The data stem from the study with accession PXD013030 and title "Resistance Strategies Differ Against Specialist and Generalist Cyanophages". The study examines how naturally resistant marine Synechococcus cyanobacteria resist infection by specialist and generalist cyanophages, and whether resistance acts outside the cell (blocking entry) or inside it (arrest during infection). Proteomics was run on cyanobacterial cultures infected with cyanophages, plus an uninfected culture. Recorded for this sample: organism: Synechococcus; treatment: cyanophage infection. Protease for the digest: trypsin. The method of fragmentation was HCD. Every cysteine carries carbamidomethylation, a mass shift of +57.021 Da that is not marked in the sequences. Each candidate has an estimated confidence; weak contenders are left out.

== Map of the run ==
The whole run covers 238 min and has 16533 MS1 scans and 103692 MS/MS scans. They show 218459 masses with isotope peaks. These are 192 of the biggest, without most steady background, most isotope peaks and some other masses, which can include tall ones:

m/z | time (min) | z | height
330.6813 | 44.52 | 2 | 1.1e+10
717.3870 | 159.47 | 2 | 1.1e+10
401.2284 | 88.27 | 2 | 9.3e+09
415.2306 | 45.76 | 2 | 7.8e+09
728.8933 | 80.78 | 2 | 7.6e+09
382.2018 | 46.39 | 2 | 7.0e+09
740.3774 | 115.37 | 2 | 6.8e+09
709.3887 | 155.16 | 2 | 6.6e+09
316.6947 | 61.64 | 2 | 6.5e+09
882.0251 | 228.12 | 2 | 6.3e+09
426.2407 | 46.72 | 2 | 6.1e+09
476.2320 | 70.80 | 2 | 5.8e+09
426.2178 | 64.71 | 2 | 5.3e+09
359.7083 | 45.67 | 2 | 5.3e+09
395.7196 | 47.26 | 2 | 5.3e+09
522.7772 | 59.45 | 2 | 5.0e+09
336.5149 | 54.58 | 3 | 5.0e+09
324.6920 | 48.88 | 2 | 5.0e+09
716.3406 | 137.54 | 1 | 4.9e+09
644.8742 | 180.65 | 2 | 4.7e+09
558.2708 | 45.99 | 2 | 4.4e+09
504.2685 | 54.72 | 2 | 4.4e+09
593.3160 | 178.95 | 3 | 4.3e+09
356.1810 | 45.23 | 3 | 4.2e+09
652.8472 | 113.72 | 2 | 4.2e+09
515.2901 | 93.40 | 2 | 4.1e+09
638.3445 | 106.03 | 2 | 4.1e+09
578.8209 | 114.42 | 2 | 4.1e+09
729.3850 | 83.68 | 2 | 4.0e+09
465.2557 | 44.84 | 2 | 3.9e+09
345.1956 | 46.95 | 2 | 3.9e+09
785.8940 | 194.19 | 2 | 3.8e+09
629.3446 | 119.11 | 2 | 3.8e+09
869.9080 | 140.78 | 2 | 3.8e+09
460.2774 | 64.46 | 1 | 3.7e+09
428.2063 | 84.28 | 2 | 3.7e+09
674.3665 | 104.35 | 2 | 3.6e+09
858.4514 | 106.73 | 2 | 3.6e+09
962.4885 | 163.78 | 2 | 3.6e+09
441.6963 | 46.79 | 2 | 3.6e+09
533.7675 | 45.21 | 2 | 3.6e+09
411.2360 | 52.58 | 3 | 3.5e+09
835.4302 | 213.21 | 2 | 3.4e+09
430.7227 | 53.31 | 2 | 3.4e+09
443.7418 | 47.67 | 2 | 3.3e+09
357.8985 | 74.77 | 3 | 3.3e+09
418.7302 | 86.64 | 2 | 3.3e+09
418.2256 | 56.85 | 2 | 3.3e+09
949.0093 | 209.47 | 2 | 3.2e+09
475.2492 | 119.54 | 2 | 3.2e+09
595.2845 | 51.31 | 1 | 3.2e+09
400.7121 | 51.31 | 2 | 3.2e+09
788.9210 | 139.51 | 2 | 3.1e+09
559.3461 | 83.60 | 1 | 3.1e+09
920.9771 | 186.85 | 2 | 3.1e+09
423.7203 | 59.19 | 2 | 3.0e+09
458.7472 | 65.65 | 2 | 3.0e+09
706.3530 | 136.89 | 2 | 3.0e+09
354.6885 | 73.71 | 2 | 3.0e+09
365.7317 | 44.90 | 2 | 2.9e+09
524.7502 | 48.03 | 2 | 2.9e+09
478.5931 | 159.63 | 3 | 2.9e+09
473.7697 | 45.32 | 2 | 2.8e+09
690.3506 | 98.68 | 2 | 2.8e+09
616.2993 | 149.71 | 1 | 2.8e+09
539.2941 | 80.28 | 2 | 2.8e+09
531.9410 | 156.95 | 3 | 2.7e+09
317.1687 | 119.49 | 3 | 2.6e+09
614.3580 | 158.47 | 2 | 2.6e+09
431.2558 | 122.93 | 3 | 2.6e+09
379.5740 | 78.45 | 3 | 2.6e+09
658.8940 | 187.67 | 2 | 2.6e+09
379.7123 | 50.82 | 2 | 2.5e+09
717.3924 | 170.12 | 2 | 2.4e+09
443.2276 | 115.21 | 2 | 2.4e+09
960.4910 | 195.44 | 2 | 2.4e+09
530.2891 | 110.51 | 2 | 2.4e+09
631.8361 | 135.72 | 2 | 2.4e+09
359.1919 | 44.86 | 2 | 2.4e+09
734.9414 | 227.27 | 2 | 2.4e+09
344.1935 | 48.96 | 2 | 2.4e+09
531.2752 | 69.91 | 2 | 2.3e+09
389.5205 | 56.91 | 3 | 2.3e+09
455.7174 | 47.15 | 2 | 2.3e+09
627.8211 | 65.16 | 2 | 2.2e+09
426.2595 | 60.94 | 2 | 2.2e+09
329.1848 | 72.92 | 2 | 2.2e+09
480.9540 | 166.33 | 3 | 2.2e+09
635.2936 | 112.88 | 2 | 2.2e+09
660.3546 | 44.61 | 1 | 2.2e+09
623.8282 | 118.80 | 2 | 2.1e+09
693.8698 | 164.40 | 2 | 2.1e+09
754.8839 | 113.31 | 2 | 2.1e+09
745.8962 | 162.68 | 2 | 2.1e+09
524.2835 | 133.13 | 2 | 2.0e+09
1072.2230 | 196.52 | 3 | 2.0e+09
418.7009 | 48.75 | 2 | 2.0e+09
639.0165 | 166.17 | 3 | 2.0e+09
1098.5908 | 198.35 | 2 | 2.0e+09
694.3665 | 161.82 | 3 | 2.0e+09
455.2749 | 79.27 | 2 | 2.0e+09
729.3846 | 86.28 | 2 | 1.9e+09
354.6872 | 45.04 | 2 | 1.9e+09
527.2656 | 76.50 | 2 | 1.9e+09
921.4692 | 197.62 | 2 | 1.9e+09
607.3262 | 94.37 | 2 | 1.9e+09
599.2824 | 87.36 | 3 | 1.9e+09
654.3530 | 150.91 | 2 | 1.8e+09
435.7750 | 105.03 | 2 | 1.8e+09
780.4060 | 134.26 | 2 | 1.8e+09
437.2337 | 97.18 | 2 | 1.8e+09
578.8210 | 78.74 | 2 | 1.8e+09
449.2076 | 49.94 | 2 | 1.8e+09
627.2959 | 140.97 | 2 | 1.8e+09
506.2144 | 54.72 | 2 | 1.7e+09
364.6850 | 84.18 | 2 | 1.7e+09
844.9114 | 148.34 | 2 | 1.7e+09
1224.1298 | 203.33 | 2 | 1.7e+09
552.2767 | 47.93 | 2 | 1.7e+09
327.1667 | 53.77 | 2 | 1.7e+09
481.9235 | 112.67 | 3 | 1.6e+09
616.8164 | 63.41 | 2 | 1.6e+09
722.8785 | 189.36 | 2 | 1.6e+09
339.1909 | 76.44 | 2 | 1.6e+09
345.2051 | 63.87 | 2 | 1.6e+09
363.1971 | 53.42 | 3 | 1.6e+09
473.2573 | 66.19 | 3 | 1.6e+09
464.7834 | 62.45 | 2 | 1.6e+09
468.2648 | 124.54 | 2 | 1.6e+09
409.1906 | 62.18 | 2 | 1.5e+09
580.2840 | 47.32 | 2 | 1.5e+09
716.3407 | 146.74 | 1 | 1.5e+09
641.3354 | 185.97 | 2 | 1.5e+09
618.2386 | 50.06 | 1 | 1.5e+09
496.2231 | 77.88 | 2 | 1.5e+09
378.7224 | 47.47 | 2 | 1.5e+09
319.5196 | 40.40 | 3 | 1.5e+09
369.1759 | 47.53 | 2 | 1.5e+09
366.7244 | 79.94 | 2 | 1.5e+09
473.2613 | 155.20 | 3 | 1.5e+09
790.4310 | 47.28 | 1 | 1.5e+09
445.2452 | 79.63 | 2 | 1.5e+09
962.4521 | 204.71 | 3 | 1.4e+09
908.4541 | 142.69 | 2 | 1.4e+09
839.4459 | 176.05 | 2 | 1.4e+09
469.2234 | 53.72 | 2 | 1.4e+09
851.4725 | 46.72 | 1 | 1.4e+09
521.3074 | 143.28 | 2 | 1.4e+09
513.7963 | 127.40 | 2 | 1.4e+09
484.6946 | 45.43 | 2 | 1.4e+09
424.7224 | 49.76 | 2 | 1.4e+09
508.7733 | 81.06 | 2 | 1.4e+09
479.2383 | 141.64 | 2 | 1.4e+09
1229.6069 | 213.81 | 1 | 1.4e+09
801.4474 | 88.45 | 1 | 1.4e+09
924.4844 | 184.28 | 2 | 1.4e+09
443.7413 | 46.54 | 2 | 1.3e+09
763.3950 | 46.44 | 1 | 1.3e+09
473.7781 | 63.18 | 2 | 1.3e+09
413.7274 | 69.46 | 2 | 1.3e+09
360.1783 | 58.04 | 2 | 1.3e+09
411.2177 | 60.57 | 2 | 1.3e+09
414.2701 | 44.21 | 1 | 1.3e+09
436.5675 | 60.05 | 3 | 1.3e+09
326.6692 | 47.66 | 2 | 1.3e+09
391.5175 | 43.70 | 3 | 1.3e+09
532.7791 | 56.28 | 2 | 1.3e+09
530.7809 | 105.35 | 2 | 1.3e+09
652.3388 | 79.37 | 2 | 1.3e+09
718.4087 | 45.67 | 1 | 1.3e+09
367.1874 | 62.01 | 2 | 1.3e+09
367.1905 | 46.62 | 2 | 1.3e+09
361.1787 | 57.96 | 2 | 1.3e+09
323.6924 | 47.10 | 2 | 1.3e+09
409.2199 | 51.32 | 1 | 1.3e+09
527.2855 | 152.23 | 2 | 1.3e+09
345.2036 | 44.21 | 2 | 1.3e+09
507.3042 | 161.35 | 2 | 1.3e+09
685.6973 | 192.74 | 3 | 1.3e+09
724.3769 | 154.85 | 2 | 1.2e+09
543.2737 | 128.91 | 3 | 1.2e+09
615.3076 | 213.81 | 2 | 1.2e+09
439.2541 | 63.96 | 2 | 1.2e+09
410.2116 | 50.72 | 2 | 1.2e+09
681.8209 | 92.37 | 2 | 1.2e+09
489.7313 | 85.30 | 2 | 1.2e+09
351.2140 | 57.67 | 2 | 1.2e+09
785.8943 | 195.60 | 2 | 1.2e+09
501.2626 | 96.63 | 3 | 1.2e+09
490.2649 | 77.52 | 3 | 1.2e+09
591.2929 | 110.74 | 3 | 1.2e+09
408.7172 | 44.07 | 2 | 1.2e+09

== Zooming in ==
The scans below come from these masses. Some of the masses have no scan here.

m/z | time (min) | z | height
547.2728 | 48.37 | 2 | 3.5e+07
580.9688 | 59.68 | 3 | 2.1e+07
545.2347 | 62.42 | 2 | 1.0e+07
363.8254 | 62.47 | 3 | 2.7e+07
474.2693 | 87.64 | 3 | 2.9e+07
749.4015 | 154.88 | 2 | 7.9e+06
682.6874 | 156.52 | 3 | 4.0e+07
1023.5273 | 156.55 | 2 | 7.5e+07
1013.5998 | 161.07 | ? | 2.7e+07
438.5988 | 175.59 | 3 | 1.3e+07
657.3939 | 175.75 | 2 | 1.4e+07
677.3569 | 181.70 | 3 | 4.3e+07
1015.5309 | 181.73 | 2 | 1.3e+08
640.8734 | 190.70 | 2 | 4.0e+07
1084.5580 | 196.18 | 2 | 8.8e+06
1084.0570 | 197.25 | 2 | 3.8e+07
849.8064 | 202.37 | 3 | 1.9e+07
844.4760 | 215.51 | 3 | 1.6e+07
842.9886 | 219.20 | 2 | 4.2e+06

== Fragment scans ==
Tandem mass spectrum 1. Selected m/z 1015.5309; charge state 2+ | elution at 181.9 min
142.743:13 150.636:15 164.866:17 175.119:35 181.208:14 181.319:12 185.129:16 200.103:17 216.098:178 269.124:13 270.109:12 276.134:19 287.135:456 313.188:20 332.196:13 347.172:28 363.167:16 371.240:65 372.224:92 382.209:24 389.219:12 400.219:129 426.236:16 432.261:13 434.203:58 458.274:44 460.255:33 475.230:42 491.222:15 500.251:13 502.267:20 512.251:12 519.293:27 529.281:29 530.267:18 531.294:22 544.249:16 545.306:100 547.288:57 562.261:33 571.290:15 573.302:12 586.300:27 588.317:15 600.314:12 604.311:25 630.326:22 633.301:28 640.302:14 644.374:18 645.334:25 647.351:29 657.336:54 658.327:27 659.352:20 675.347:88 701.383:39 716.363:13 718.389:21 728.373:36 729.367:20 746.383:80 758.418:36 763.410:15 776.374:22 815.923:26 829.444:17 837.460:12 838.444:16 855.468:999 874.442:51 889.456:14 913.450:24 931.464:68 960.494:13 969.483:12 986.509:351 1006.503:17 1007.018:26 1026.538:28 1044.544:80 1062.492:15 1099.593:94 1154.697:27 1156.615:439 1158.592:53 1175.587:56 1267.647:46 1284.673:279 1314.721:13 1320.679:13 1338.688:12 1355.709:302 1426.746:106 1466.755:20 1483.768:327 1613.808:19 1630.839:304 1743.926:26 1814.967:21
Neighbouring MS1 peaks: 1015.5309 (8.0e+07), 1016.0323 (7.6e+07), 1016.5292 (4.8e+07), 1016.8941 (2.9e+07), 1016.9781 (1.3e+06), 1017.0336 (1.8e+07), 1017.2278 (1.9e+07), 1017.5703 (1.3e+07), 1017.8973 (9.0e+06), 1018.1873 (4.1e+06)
Peaks accounted for:
ion	m/z
y_1 +R	175.119
y_3 +PV	371.240
y_4 +S	458.274
y_5 +S	545.306
y_6 +V	644.374
y_8 +GG	758.418
y_9 +P	855.468
y_10 +M	986.509
y_11 +L	1099.593
y_12 +G	1156.615
y_13 +Q	1284.673
y_14 +A	1355.709
y_15 +A	1426.746
y_16 +G	1483.768
y_17 +F	1630.839
y_17^2+	815.923
y_18 +I	1743.926
y_19 +A	1814.967
b_2 +SQ	216.098
b_3 +A	287.135
b_4 +I	400.219
b_5 +F	547.288
b_6 +G	604.311
b_7 +A	675.347
b_8 +A	746.383
b_9 +Q	874.442
b_10 +G	931.464
b_11 +L	1044.544
b_12 +M	1175.587
y_9-H2O	837.460
y_9-NH3	838.444
y_10-NH3	969.483
y_13-NH3	1267.647
y_14-NH3	1338.688
y_16-NH3	1466.755
y_17-NH3	1613.808
b_3-H2O	269.124
b_3-NH3	270.109
b_4-H2O	382.209
b_5-H2O	529.281
b_5-NH3	530.267
b_6-H2O	586.300
b_7-H2O	657.336
b_8-H2O	728.373
b_10-H2O	913.450
b_11-H2O	1026.538
a_4	372.224
a_5	519.293
a_7	647.351
a_8	718.389
parent-NH3^2+	1007.018
int AI	185.129
int QA	200.103
int FGA	276.134
int QAI	313.188
int AIF	332.196
int FGAA	347.172
int AIFG	389.219
int QAIF	460.255
Best candidate: SQAIFGAAQGLMPGGVSSPVR (confidence 0.99)

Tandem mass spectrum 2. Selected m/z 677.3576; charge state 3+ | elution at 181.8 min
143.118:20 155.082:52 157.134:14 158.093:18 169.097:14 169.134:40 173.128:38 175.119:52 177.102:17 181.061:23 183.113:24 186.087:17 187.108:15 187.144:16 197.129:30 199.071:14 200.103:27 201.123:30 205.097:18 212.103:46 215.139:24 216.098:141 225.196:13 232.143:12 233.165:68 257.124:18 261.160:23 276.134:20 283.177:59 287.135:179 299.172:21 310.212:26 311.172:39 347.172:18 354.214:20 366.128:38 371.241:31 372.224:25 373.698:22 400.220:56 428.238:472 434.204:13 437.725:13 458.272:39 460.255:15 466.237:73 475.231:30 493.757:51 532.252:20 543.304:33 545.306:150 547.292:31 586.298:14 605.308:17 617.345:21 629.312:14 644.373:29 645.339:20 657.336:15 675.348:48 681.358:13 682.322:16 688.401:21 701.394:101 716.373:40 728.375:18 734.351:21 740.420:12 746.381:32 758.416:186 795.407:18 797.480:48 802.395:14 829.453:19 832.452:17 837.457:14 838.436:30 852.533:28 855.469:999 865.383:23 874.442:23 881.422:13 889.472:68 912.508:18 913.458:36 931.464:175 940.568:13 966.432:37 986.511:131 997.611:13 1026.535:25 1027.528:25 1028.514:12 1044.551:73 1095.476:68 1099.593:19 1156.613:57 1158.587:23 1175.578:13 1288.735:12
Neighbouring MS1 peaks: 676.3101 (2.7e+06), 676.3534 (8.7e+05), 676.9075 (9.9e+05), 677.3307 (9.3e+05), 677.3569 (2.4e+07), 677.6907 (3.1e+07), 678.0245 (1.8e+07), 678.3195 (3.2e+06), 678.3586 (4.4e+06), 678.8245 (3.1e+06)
Same neutral mass as scan 1, in a different charge state and at about the same time. Recurring here: that scan's y_4, y_5, y_6, y_8, y_9, y_10, y_11 and y_12.
Peaks accounted for:
ion	m/z
y_1 +R	175.119
y_3 +PV	371.241
y_4 +S	458.272
y_5 +S	545.306
y_6 +V	644.373
y_7 +G	701.394
y_8 +G	758.416
y_9 +P	855.469
y_9^2+	428.238
y_10 +M	986.511
y_10^2+	493.757
y_11 +L	1099.593
y_12 +G	1156.613
b_2 +SQ	216.098
b_3 +A	287.135
b_4 +I	400.220
b_5 +F	547.292
b_7 +GA	675.348
b_8 +A	746.381
b_9 +Q	874.442
b_10 +G	931.464
b_11 +L	1044.551
y_1-NH3	158.093
y_3-NH3	354.214
y_9-H2O	837.457
y_9-NH3	838.436
b_2-NH3	199.071
b_6-H2O	586.298
b_7-H2O	657.336
b_8-H2O	728.375
b_10-H2O	913.458
b_11-H2O	1026.535
b_11-NH3	1027.528
a_4	372.224
int PG	155.082
int VS-H2O	169.097
int PV-CO	169.134
int FG-CO	177.102
int QG	186.087
int VS	187.108
int PV	197.129
int QA	200.103
int FG	205.097
int PGG	212.103
int IF-CO	233.165
int AQG	257.124
int IF	261.160
int FGA	276.134
int QGL	299.172
int PGGV	311.172
int FGAA	347.172
int QAIF	460.255
Best candidate: SQAIFGAAQGLMPGGVSSPVR (confidence 0.99)

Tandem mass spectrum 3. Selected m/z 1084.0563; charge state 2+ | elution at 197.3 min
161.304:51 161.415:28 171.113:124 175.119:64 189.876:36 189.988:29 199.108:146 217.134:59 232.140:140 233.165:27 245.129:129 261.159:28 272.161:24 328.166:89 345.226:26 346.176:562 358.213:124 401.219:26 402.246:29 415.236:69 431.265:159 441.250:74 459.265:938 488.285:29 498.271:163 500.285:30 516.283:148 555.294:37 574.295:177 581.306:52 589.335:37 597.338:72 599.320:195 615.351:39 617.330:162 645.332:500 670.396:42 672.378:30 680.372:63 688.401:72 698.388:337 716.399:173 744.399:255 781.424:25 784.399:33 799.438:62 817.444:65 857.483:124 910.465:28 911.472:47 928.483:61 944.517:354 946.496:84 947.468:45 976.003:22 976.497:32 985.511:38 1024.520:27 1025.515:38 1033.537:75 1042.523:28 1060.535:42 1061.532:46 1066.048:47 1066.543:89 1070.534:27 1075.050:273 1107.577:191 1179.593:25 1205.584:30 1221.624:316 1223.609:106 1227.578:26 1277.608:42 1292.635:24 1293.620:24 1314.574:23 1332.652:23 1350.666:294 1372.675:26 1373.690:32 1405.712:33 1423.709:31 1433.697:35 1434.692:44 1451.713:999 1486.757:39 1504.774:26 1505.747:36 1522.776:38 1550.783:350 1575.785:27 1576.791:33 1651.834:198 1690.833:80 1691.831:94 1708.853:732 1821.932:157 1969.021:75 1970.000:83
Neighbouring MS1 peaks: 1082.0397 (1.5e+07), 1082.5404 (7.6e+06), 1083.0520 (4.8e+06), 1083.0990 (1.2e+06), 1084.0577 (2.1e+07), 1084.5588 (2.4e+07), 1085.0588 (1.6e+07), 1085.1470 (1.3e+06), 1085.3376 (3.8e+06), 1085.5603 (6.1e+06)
Peaks accounted for:
ion	m/z
y_1 +R	175.119
y_2 +G	232.140
y_3 +I	345.226
y_4 +G	402.246
y_6 +DG	574.295
y_7 +A	645.332
y_8 +V	744.399
y_9 +L	857.483
y_10 +S	944.517
y_11 +Y	1107.577
y_12 +N	1221.624
y_13 +E	1350.666
y_14 +T	1451.713
y_15 +V	1550.783
y_16 +T	1651.834
y_18 +LG	1821.932
y_18^2+	911.472
y_19 +F	1969.021
y_20^2+ +P	1033.537
b_2 +TP	199.108
b_3 +F	346.176
b_4 +L	459.265
b_5 +G	516.283
b_6 +T	617.330
b_7 +V	716.399
b_8 +T	817.444
b_9 +E	946.496
b_10 +N	1060.535
b_11 +Y	1223.609
b_13 +SL	1423.709
b_14 +V	1522.776
b_16 +AD	1708.853
y_13-H2O	1332.652
y_14-H2O	1433.697
y_14-NH3	1434.692
y_19-H2O^2+	976.003
y_19-NH3^2+	976.497
y_20-H2O^2+	1024.520
b_3-H2O	328.166
b_4-H2O	441.250
b_5-H2O	498.271
b_6-H2O	599.320
b_7-H2O	698.388
b_8-H2O	799.438
b_9-H2O	928.483
b_10-H2O	1042.523
b_11-H2O	1205.584
b_13-H2O	1405.712
b_14-H2O	1504.774
b_14-NH3	1505.747
b_15-NH3	1576.791
b_16-H2O	1690.833
b_16-NH3	1691.831
a_2	171.113
a_4	431.265
a_5	488.285
a_6	589.335
a_7	688.401
parent-H2O^2+	1075.050
int PF-CO	217.134
int FL-CO	233.165
int PF	245.129
int FL	261.159
int LGT	272.161
int PFL	358.213
int PFLG	415.236
int PFLGTV	615.351
b_10 iso1	1061.532
Best candidate: TPFLGTVTENYSLVADGGIGR (confidence 0.99)

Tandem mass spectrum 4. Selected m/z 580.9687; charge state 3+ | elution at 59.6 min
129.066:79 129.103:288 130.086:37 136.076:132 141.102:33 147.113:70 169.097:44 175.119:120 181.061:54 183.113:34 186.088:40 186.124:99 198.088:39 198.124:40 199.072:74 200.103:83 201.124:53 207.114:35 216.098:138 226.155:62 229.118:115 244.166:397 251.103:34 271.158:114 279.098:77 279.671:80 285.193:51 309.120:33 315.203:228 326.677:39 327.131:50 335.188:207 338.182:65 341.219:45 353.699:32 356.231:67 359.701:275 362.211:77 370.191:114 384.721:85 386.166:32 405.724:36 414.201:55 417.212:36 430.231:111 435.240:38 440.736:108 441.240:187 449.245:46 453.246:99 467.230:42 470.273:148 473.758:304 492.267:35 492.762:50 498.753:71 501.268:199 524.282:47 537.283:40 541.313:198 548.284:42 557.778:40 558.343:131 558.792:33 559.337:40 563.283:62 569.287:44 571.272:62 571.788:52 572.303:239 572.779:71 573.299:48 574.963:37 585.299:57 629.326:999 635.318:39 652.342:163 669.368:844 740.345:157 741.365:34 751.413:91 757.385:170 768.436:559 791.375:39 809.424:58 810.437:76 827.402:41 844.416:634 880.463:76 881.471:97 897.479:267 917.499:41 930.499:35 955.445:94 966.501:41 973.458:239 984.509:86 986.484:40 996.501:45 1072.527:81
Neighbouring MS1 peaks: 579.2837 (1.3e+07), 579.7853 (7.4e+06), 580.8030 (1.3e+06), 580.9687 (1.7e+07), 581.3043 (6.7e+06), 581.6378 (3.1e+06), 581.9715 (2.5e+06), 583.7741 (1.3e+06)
Peaks accounted for:
ion	m/z
y_1 +K	147.113
y_2 +P	244.166
y_3 +A	315.203
y_4 +D	430.231
y_5 +A	501.268
y_6 +A	572.303
y_7 +G	629.326
y_8 +Q	757.385
y_9 +S	844.416
y_10 +E	973.458
y_11 +V	1072.527
b_2 +KG	186.124
b_3 +V	285.193
b_4 +A	356.231
b_5 +N	470.273
b_6 +A	541.313
b_6^2+	271.158
b_7 +Q	669.368
b_7^2+	335.188
b_8 +V	768.436
b_8^2+	384.721
b_9 +E	897.479
b_9^2+	449.245
b_10 +S	984.509
b_10^2+	492.762
b_12^2+ +QG	585.299
y_1-H2O	129.103
y_1-NH3	130.086
y_2-H2O	226.155
y_8-H2O^2+	370.191
y_9-NH3^2+	414.201
y_10-H2O	955.445
b_2-NH3	169.097
b_5-NH3	453.246
b_6-NH3	524.282
b_7-NH3	652.342
b_7-NH3^2+	326.677
b_8-NH3	751.413
b_10-H2O	966.501
parent-H2O^3+	574.963
int GA	129.066
int AN	186.088
int SQ-H2O	198.088
int AQ	200.103
int VE-CO	201.124
int SQ	216.098
int VE	229.118
Best candidate: KGVANAQVESQGAADAPK (confidence 0.99)

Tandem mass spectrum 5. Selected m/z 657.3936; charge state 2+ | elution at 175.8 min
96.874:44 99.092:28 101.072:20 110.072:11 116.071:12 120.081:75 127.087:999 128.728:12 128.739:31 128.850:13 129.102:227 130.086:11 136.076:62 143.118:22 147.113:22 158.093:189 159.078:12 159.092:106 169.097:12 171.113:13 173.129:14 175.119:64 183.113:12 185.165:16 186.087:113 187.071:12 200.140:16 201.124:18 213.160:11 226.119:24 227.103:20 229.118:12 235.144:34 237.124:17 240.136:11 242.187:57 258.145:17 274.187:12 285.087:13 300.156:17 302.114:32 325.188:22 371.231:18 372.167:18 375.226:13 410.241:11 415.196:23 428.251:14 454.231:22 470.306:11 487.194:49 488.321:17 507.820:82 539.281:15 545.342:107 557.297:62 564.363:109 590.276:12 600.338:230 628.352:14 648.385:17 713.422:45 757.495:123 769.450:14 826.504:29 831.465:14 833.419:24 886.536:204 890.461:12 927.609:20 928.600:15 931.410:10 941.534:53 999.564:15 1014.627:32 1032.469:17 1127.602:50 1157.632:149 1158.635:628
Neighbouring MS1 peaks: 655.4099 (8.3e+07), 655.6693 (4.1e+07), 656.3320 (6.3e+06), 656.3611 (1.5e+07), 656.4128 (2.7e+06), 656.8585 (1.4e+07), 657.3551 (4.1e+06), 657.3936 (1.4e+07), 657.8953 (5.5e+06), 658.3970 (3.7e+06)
Peaks accounted for:
ion	m/z
y_1 +R	175.119
y_2 +V	274.187
y_4 +TI	488.321
y_5 +G	545.342
y_7 +VI	757.495
y_8 +E	886.536
y_9 +K	1014.627
y_9^2+	507.820
y_10^2+ +L	564.363
b_2 +AD	187.071
b_3 +L	300.156
b_4 +K	428.251
b_5 +E	557.297
b_7 +VI	769.450
y_1-NH3	158.093
y_4-H2O	470.306
b_4-H2O	410.241
b_5-H2O	539.281
a_2	159.078
parent-H2O^2+	648.385
int LKE	371.231
Best candidate: ADLKEVIGTIVR (confidence 0.99)

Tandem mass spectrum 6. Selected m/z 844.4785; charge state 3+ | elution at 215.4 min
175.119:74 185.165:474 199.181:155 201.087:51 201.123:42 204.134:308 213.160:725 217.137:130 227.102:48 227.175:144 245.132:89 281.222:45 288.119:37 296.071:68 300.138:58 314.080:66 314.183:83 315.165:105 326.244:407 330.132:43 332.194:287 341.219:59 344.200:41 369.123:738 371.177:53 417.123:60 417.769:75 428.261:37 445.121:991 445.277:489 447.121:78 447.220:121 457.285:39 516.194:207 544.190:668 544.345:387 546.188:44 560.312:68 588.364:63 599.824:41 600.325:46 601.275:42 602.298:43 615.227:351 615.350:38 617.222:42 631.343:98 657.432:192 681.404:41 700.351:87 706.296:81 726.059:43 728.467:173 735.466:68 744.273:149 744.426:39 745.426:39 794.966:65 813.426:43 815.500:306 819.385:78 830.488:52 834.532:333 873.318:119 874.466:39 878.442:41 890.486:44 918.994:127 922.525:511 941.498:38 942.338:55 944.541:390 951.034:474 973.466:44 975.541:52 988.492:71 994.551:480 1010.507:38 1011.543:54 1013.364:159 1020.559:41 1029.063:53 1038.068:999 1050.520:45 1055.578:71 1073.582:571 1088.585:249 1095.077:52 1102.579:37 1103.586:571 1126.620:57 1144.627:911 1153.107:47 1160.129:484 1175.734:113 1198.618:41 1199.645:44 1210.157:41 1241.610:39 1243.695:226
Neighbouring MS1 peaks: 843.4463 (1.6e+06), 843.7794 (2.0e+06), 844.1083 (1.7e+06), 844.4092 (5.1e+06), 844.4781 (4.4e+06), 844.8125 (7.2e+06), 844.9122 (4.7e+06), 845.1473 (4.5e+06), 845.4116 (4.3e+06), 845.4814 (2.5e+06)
Peaks accounted for:
ion	m/z
y_1 +R	175.119
y_6	735.466
y_7 +V	834.532
y_7^2+	417.769
y_10 +IID	1175.734
y_10^2+	588.364
y_12^2+ +AD	681.404
y_14^2+ +NI	794.966
y_15^2+ +A	830.488
y_17^2+ +PS	922.525
y_18^2+ +G	951.034
y_19^2+ +S	994.551
y_20^2+ +S	1038.068
y_21^2+ +M	1103.586
y_22^2+ +L	1160.129
b_2 +IV	213.160
b_3 +L	326.244
b_4 +M	457.285
b_6 +SS	631.343
y_20-H2O^2+	1029.063
y_21-NH3^2+	1095.077
a_2	185.165
int VLM	344.200
Best candidate: IVLMSSGPSANIADIIDVPLPRPR (confidence 0.90)

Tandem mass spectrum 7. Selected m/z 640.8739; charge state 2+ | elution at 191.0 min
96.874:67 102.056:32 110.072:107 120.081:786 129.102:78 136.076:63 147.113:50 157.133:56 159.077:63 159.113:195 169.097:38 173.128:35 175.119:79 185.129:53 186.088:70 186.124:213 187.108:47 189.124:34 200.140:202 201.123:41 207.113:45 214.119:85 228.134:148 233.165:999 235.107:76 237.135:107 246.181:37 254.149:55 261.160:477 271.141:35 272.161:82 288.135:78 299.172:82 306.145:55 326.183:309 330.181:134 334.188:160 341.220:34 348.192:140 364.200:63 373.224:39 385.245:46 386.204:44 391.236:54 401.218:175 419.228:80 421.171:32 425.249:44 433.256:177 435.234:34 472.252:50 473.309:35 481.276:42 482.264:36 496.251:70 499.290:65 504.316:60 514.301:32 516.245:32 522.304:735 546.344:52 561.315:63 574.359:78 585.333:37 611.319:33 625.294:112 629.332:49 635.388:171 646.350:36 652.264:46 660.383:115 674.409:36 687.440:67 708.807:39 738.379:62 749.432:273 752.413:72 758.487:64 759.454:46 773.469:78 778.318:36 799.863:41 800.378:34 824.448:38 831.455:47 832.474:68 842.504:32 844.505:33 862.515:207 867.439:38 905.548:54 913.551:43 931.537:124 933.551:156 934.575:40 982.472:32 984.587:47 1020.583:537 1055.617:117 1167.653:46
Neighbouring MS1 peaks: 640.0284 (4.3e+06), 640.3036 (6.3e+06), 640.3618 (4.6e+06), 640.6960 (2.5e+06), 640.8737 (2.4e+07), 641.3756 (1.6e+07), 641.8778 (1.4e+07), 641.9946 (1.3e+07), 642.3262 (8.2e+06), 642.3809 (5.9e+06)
Peaks accounted for:
ion	m/z
y_2 +VA	189.124
y_3 +H	326.183
y_4 +V	425.249
y_5 +P	522.304
y_6 +L	635.388
y_7 +N	749.432
y_8 +L	862.515
y_9 +A	933.551
y_10 +S	1020.583
y_11 +F	1167.653
b_2 +LF	261.160
b_3 +S	348.192
b_4 +A	419.228
b_3-H2O	330.181
b_4-H2O	401.218
b_5-H2O	514.301
b_6-NH3	629.332
a_2	233.165
a_4	391.236
int AL-CO	157.133
int SA	159.077
int AL	185.129
int LN-CO	200.140
int FS-CO	207.113
int LN	228.134
int FS	235.107
int VH	237.135
int SAL-H2O	254.149
int SAL	272.161
int FSA-H2O	288.135
int ALN	299.172
int FSA	306.145
int PVH	334.188
int LNL	341.220
int SALN	386.204
int PVHV	433.256
Imm-H	110.072
Imm-F	120.081
Best candidate: LFSALNLPVHVA (confidence 0.99)

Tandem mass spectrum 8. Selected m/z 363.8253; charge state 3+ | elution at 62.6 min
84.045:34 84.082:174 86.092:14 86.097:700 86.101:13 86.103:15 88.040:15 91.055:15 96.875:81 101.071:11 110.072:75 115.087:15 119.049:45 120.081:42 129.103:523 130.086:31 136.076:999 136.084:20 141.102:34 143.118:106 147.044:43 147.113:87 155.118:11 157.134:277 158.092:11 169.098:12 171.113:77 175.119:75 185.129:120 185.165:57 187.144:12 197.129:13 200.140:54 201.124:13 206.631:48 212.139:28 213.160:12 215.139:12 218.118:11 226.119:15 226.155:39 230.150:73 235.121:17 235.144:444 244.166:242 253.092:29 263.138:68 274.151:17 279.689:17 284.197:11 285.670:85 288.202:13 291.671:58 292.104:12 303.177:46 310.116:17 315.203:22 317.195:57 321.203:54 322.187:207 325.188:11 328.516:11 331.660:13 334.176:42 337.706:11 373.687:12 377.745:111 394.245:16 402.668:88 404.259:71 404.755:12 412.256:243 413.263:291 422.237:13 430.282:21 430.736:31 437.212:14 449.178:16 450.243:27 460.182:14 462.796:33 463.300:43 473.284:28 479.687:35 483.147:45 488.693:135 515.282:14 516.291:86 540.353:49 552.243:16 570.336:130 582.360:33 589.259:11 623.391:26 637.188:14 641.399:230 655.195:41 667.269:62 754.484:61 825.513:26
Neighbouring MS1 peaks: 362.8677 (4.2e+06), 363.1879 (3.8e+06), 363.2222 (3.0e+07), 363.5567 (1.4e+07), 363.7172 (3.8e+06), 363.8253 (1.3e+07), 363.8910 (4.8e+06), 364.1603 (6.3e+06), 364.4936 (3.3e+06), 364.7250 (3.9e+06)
Peaks accounted for:
ion	m/z
y_1 +R	175.119
y_2 +F	322.187
y_3 +D	437.212
y_4 +D	552.243
y_5 +D	667.269
y_6^2+ +H	402.668
y_7^2+ +D	460.182
y_8^2+ +G	488.693
b_2 +LG	171.113
y_1-NH3	158.092
y_8-H2O^2+	479.687
b_8-H2O^2+	449.178
a_2	143.118
int GDH	310.116
int DHDD	483.147
Imm-L/I	86.097
Imm-D	88.040
Imm-H	110.072
Imm-F	120.081
Best candidate: LGDHDDDFR (confidence 0.99)

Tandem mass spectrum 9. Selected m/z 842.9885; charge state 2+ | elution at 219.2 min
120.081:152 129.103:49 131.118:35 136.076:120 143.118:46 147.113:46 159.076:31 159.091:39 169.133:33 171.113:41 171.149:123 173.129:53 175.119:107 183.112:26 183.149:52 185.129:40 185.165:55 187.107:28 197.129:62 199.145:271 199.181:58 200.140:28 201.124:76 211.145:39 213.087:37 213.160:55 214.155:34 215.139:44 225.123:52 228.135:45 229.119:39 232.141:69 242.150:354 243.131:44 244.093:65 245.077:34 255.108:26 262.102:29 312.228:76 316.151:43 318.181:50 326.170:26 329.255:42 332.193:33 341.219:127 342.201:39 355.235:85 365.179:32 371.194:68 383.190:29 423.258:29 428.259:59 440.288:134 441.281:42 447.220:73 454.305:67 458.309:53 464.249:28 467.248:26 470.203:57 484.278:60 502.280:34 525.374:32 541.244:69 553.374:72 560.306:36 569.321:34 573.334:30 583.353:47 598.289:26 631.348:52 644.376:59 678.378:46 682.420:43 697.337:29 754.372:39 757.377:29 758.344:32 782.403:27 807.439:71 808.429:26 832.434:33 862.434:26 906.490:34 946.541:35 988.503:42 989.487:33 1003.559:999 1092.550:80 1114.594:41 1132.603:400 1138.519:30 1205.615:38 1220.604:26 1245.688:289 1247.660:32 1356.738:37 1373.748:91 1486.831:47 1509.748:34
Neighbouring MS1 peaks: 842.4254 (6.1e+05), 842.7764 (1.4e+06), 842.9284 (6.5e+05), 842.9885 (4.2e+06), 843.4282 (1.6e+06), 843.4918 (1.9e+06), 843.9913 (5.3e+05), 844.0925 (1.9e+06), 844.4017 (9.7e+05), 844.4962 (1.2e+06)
Peaks accounted for:
ion	m/z
y_1 +R	175.119
y_2 +G	232.141
y_4 +LL	458.309
y_5 +D	573.334
y_6 +A	644.376
y_7 +Y	807.439
y_9 +PV	1003.559
y_9^2+	502.280
y_10 +E	1132.603
y_11 +L	1245.688
y_12 +Q	1373.748
y_13 +L	1486.831
b_2 +VV	199.145
b_3 +L	312.228
b_4 +Q	440.288
b_5 +L	553.374
b_6 +E	682.420
y_4-NH3	441.281
y_10-H2O	1114.594
y_12-H2O^2+	678.378
b_4-NH3	423.258
a_2	171.149
a_5	525.374
int LG-CO	143.118
int PV-CO	169.133
int LG	171.113
int VL-CO	185.165
int PV	197.129
int DL-CO	201.124
int VL	213.160
int LQ-CO	214.155
int DL	229.119
int LQ	242.150
int EPV	326.170
int VLQ	341.219
int DLL	342.201
int LQL	355.235
int QLE	371.194
int VLQL	454.305
int LQLE	484.278
Imm-Y	136.076
Best candidate: VVLQLEPVYADLLGR (confidence 0.99)

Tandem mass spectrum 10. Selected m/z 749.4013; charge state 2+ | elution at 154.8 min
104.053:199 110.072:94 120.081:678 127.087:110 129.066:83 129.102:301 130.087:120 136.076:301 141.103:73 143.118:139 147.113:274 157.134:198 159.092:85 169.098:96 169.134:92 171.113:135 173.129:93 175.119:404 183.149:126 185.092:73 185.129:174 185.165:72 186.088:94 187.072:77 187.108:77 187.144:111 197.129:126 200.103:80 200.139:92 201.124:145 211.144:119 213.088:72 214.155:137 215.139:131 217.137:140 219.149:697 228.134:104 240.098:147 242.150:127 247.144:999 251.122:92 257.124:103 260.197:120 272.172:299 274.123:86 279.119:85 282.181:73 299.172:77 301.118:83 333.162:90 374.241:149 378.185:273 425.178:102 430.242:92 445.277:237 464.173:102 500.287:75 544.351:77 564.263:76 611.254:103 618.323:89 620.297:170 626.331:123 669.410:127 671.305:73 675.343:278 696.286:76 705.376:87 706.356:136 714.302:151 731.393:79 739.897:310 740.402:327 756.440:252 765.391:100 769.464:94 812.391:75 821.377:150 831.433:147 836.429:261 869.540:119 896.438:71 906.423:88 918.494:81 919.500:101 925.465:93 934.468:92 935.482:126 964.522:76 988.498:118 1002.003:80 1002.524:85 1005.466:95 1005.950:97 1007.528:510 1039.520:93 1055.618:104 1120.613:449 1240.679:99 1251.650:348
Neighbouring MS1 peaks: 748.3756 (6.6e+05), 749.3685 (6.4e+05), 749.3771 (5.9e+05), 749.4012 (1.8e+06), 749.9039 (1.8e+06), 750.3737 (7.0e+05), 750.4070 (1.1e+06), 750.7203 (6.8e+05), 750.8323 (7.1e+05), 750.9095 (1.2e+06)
Peaks accounted for:
ion	m/z
y_1 +R	175.119
y_6	669.410
y_7 +S	756.440
y_9 +WL	1055.618
y_11 +GQ	1240.679
b_2 +QQ	257.124
b_2-NH3	240.098
b_4-NH3	425.178
b_5-NH3	611.254
parent-H2O^2+	739.897
parent-NH3^2+	740.402
Imm-W	159.092
Best candidate: QQGQWLSGPILNR picked at isotope +1 (confidence 0.50)

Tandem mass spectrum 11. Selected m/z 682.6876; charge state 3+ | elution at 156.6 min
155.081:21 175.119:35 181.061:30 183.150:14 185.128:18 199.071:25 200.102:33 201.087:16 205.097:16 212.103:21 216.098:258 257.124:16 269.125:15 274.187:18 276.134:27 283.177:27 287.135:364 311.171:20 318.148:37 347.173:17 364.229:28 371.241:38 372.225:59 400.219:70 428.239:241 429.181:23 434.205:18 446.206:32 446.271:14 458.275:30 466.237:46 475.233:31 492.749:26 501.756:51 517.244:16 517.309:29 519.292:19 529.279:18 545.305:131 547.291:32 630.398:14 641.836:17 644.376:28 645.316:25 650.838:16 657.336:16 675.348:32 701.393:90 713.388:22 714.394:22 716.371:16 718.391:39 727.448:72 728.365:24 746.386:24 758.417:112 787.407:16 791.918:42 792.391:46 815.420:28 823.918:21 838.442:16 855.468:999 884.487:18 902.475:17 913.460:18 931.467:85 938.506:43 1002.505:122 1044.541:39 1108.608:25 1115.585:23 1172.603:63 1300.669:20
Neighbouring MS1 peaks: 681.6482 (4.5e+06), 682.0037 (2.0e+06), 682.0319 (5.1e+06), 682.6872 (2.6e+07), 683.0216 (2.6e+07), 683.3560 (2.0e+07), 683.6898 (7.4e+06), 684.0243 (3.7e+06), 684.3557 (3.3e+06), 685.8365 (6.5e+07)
Against scan 2, this peptide measures about 15.99 Da heavier. Recurring here: that scan's y_3, y_4, y_5, y_6, y_7, y_8, y_9 and y_9^2+. Moved by the same mass, divided by the ion's charge: scan 2's y_10 to 1002.505, y_10^2+ to 501.756, y_11 to 1115.585, y_12 to 1172.603.
Peaks accounted for:
ion	m/z
y_1 +R	175.119
y_2 +V	274.187
y_3 +P	371.241
y_4 +S	458.275
y_5 +S	545.305
y_6 +V	644.376
y_7 +G	701.393
y_8 +G	758.417
y_9 +P	855.468
y_9^2+	428.239
y_10 +M(ox)	1002.505
y_10^2+	501.756
y_11 +L	1115.585
y_12 +G	1172.603
y_13 +Q	1300.669
y_13^2+	650.838
y_17^2+	823.918
b_2 +SQ	216.098
b_3 +A	287.135
b_4 +I	400.219
b_5 +F	547.291
b_7 +GA	675.348
b_8 +A	746.386
b_10 +QG	931.467
b_11 +L	1044.541
y_9-NH3	838.442
y_10-CH4SO	938.506
y_10-H2O^2+	492.749
y_12-CH4SO	1108.608
y_13-H2O^2+	641.836
y_17-CH4SO^2+	791.918
b_2-NH3	199.071
b_3-H2O	269.125
b_5-H2O	529.279
b_7-H2O	657.336
b_10-H2O	913.460
a_4	372.225
a_5	519.292
a_8	718.391
int PG	155.081
int AI	185.128
int QA	200.102
int FG	205.097
int PGG	212.103
int AQG	257.124
int FGA	276.134
int PGGV	311.171
int GLM(ox)	318.148
int FGAA	347.173
int QGLM(ox)	446.206
Best candidate: SQAIFGAAQGLM(ox)PGGVSSPVR (confidence 0.99)

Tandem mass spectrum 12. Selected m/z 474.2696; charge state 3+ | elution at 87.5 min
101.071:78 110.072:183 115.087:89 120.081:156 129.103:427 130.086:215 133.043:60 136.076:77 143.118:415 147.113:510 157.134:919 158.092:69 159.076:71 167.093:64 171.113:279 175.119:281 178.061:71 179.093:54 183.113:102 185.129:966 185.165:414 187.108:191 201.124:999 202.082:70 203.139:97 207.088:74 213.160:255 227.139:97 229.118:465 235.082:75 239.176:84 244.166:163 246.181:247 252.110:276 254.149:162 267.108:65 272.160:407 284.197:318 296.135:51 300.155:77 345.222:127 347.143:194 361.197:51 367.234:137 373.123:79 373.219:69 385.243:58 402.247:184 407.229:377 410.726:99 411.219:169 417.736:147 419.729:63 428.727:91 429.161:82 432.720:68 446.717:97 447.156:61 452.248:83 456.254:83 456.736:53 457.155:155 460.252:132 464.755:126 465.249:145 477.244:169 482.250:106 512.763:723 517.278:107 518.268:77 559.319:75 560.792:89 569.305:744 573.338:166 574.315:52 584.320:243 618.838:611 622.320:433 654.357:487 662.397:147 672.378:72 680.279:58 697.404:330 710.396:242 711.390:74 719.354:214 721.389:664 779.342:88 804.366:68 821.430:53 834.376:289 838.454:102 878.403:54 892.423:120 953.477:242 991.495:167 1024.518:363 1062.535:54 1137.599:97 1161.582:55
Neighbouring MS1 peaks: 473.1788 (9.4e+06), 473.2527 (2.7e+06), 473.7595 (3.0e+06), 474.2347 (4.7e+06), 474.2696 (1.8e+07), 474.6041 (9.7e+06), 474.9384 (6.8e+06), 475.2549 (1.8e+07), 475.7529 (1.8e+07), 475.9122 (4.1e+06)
Peaks accounted for:
ion	m/z
y_1 +K	147.113
y_2 +V	246.181
y_5 +NNV	573.338
y_6 +H	710.396
y_7 +Q	838.454
y_7^2+	419.729
y_8 +D	953.477
y_8^2+	477.244
y_9 +A	1024.518
y_9^2+	512.763
y_10 +L	1137.599
y_10^2+	569.305
y_11^2+ +V	618.838
y_12^2+ +A	654.357
b_2 +IA	185.129
b_3 +V	284.197
y_1-H2O	129.103
y_1-NH3	130.086
y_7-NH3	821.430
y_7-NH3^2+	411.219
y_10-NH3^2+	560.792
a_2	157.134
int LAD	300.155
Imm-Q	101.071
Imm-H	110.072
Best candidate: IAVLADQHNNVVK (confidence 0.99)

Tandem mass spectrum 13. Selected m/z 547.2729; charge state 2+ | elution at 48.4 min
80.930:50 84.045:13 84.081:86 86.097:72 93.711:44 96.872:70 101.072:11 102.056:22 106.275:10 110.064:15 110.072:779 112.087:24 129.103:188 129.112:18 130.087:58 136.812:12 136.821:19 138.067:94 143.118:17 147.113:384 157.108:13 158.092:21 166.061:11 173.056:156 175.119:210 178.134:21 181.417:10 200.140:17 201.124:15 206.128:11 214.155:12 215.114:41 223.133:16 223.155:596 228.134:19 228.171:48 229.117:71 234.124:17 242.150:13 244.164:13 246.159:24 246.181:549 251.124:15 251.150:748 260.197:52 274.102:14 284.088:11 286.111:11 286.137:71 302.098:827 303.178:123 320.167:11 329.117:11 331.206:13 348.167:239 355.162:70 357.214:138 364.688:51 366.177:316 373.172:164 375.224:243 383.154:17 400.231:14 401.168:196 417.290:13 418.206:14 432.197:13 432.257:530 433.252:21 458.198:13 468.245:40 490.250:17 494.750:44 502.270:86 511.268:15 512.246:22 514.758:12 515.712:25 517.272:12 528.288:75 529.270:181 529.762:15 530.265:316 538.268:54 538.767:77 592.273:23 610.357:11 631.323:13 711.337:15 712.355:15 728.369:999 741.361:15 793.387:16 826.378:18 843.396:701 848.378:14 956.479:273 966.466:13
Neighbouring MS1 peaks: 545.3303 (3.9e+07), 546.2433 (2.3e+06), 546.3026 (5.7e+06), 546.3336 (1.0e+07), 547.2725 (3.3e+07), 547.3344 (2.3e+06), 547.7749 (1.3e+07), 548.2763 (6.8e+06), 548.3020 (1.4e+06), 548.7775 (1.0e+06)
Peaks accounted for:
ion	m/z
y_1 +R	175.119
y_2 +A	246.159
y_4 +QQ	502.270
y_6 +PE	728.369
y_6^2+	364.688
y_7 +D	843.396
y_8 +L	956.479
b_2 +HL	251.150
b_3 +D	366.177
b_5 +PE	592.273
y_1-H2O	157.108
y_1-NH3	158.092
y_6-NH3	711.337
b_3-H2O	348.167
a_2	223.155
parent-H2O^2+	538.268
int LD-CO	201.124
int LD	229.117
int PEQ	355.162
Imm-E-H2O	84.045
Imm-L/I	86.097
Imm-Q	101.072
Imm-E	102.056
Imm-H	110.072
Imm-R-NH3	112.087
Imm-R	129.112
Best candidate: HLDPEQQAR (confidence 0.99)

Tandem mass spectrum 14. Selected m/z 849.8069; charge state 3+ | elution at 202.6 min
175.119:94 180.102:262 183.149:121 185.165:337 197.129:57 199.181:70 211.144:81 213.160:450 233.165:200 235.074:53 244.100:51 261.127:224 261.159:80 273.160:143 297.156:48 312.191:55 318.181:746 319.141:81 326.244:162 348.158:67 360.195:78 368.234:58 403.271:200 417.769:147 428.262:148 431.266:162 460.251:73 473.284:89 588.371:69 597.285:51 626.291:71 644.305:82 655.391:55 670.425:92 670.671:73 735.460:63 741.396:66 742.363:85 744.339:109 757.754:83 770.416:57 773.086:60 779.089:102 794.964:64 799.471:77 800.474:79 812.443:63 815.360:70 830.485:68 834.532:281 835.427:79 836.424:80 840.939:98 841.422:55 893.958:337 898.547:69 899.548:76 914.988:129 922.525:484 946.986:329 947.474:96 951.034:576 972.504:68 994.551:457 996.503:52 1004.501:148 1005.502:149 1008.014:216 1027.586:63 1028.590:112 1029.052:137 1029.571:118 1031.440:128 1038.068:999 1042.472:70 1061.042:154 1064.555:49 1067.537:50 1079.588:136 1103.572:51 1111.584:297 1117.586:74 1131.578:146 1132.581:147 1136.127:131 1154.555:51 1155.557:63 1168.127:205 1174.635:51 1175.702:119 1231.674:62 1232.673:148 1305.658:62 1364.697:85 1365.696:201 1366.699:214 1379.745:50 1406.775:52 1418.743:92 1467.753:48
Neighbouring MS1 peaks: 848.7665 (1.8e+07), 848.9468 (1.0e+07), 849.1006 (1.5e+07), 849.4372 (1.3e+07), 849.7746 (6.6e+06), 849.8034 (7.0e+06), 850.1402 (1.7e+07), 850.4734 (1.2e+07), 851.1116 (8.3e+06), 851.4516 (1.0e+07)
Relative to scan 6, this peptide measures about 15.99 Da heavier. Recurring here: that scan's y_7^2+, y_10^2+, y_14^2+, y_15^2+, y_17^2+, y_18^2+, y_19^2+ and y_20^2+. Moved by the same mass, divided by the ion's charge: scan 6's y_21^2+ to 1111.584, y_22^2+ to 1168.127.
Peaks accounted for:
ion	m/z
y_1 +R	175.119
y_6	735.460
y_6^2+	368.234
y_7 +V	834.532
y_7^2+	417.769
y_10^2+ +IID	588.371
y_14^2+	794.964
y_15^2+ +A	830.485
y_17^2+ +PS	922.525
y_18^2+ +G	951.034
y_19^2+ +S	994.551
y_20^2+ +S	1038.068
y_21^2+ +M(ox)	1111.584
y_21^3+	741.396
y_22^2+ +L	1168.127
y_22^3+	779.089
b_2 +IV	213.160
b_3 +L	326.244
b_4 +M(ox)	473.284
y_20-H2O^2+	1029.052
y_21-CH4SO^2+	1079.588
y_22-CH4SO^2+	1136.127
b_15-H2O	1467.753
a_2	185.165
int LM(ox)S	348.158
int VLM(ox)	360.195
Best candidate: IVLM(ox)SSGPSANIADIIDVPLPRPR (confidence 0.99)

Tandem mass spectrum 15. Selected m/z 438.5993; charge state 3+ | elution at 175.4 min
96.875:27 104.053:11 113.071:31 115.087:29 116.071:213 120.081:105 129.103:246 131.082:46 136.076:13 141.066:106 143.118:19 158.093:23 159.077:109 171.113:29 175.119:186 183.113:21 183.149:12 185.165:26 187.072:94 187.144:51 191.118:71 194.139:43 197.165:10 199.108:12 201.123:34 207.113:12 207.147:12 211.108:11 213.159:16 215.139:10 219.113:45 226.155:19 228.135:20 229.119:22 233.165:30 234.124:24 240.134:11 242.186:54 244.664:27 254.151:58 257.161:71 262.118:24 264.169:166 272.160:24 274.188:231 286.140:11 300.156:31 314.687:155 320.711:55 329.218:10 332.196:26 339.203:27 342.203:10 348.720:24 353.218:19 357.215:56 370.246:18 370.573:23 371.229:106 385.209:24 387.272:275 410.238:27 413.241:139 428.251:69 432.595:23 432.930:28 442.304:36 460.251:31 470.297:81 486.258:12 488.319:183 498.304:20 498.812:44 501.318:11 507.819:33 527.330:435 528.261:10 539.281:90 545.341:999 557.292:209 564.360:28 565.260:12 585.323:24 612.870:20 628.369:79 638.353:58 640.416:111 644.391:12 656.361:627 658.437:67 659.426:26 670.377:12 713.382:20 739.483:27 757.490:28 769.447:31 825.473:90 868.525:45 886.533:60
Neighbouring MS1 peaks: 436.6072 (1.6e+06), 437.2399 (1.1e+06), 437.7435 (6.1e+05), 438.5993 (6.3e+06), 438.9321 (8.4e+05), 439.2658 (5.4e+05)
Same neutral mass as scan 5, in a different charge state and at about the same time. The peaks in common include that scan's y_1, y_2, y_4, y_5, y_7, y_8, y_9^2+ and y_10^2+.
Peaks accounted for:
ion	m/z
y_1 +R	175.119
y_2 +V	274.188
y_3 +I	387.272
y_3^2+	194.139
y_4 +T	488.319
y_4^2+	244.664
y_5 +G	545.341
y_7 +VI	757.490
y_8 +E	886.533
y_9^2+ +K	507.819
y_10^2+ +L	564.360
b_2 +AD	187.072
b_3 +L	300.156
b_4 +K	428.251
b_5 +E	557.292
b_6 +V	656.361
b_7 +I	769.447
y_1-NH3	158.093
y_2-NH3	257.161
y_3-NH3	370.246
y_5-H2O	527.330
y_5-H2O^2+	264.169
y_6-H2O	640.416
y_6-H2O^2+	320.711
y_7-H2O	739.483
y_8-H2O	868.525
y_9-H2O^2+	498.812
y_11-H2O^2+	612.870
b_4-H2O	410.238
b_5-H2O	539.281
b_6-H2O	638.353
a_2	159.077
a_3	272.160
a_6	628.369
parent-H2O^3+	432.595
int IG-CO	143.118
int IG	171.113
int VI-CO	185.165
int TI-CO	187.144
int DL-CO	201.123
int VI	213.159
int TI	215.139
int DL	229.119
int LK	242.186
int EVI	342.203
int LKE-H2O	353.218
int DLK	357.215
int LKE	371.229
int LKEV	470.297
int DLKE	486.258
parent-H2O^3+ iso1	432.930
Best candidate: ADLKEVIGTIVR (confidence 0.99)

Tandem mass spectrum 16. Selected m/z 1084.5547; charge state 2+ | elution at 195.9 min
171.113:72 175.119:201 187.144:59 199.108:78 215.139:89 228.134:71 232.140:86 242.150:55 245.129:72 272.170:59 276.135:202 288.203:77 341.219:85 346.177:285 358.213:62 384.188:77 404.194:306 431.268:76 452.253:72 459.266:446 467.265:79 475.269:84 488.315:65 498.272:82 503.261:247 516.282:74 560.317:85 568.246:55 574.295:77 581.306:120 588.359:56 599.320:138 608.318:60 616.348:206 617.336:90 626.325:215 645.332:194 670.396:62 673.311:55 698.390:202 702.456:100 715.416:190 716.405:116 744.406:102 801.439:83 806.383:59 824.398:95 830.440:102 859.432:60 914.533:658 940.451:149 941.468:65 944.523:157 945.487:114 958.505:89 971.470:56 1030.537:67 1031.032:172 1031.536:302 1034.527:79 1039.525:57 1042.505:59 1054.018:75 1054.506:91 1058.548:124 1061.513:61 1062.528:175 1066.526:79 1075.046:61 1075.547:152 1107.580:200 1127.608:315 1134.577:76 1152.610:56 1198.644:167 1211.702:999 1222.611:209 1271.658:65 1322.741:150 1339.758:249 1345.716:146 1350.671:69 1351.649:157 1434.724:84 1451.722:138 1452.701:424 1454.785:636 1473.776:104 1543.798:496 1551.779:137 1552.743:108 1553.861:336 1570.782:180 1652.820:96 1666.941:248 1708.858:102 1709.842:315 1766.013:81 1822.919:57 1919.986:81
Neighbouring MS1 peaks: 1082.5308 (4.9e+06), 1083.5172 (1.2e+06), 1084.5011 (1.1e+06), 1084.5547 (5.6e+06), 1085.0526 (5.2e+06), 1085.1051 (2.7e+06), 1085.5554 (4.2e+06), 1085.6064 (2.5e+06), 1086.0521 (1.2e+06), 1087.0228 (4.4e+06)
Compared with scan 3, the neutral mass is about 1.00 Da heavier. Recurring here: scan 3's b_7, y_1, y_2, y_6, y_7, y_8, y_10 and y_11. Shifted by that mass: scan 3's b_10 to 1061.513, b_16 to 1709.842, y_12 to 1222.611, y_13 to 1351.649, y_14 to 1452.701.
Peaks accounted for:
ion	m/z
y_1 +R	175.119
y_2 +G	232.140
y_6	574.295
y_7 +A	645.332
y_8 +V	744.406
y_10 +SL	944.523
y_11 +Y	1107.580
y_12 +N(deam)	1222.611
y_13 +E	1351.649
y_14 +T	1452.701
y_15 +V	1551.779
y_16 +T	1652.820
y_18 +LG	1822.919
b_2 +TP	199.108
b_3 +F	346.177
b_4 +L	459.266
b_5 +G	516.282
b_6 +T	617.336
b_7 +V	716.405
b_10 +TEN(deam)	1061.513
b_16	1709.842
b_5-H2O	498.272
b_6-H2O	599.320
b_7-H2O	698.390
a_2	171.113
a_4	431.268
parent-H2O^2+	1075.547
int GGI	228.134
int PFL	358.213
Best candidate: TPFLGTVTEN(deam)YSLVADGGIGR (confidence 0.99)

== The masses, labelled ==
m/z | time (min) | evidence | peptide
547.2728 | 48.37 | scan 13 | HLDPEQQAR
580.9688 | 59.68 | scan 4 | KGVANAQVESQGAADAPK
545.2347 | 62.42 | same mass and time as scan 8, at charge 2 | LGDHDDDFR
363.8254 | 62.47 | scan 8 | LGDHDDDFR
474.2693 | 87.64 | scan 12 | IAVLADQHNNVVK
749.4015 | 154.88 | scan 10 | QQGQWLSGPILNR picked at isotope +1 (uncertain)
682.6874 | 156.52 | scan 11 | SQAIFGAAQGLM(ox)PGGVSSPVR
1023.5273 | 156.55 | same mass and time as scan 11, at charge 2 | SQAIFGAAQGLM(ox)PGGVSSPVR
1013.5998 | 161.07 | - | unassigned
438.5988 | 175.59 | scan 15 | ADLKEVIGTIVR
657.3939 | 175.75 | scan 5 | ADLKEVIGTIVR
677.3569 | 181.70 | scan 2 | SQAIFGAAQGLMPGGVSSPVR
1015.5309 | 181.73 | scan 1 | SQAIFGAAQGLMPGGVSSPVR
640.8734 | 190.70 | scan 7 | LFSALNLPVHVA
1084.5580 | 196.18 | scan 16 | TPFLGTVTEN(deam)YSLVADGGIGR
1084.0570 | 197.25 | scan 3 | TPFLGTVTENYSLVADGGIGR
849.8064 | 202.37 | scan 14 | IVLM(ox)SSGPSANIADIIDVPLPRPR
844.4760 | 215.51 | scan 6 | IVLMSSGPSANIADIIDVPLPRPR
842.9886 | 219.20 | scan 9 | VVLQLEPVYADLLGR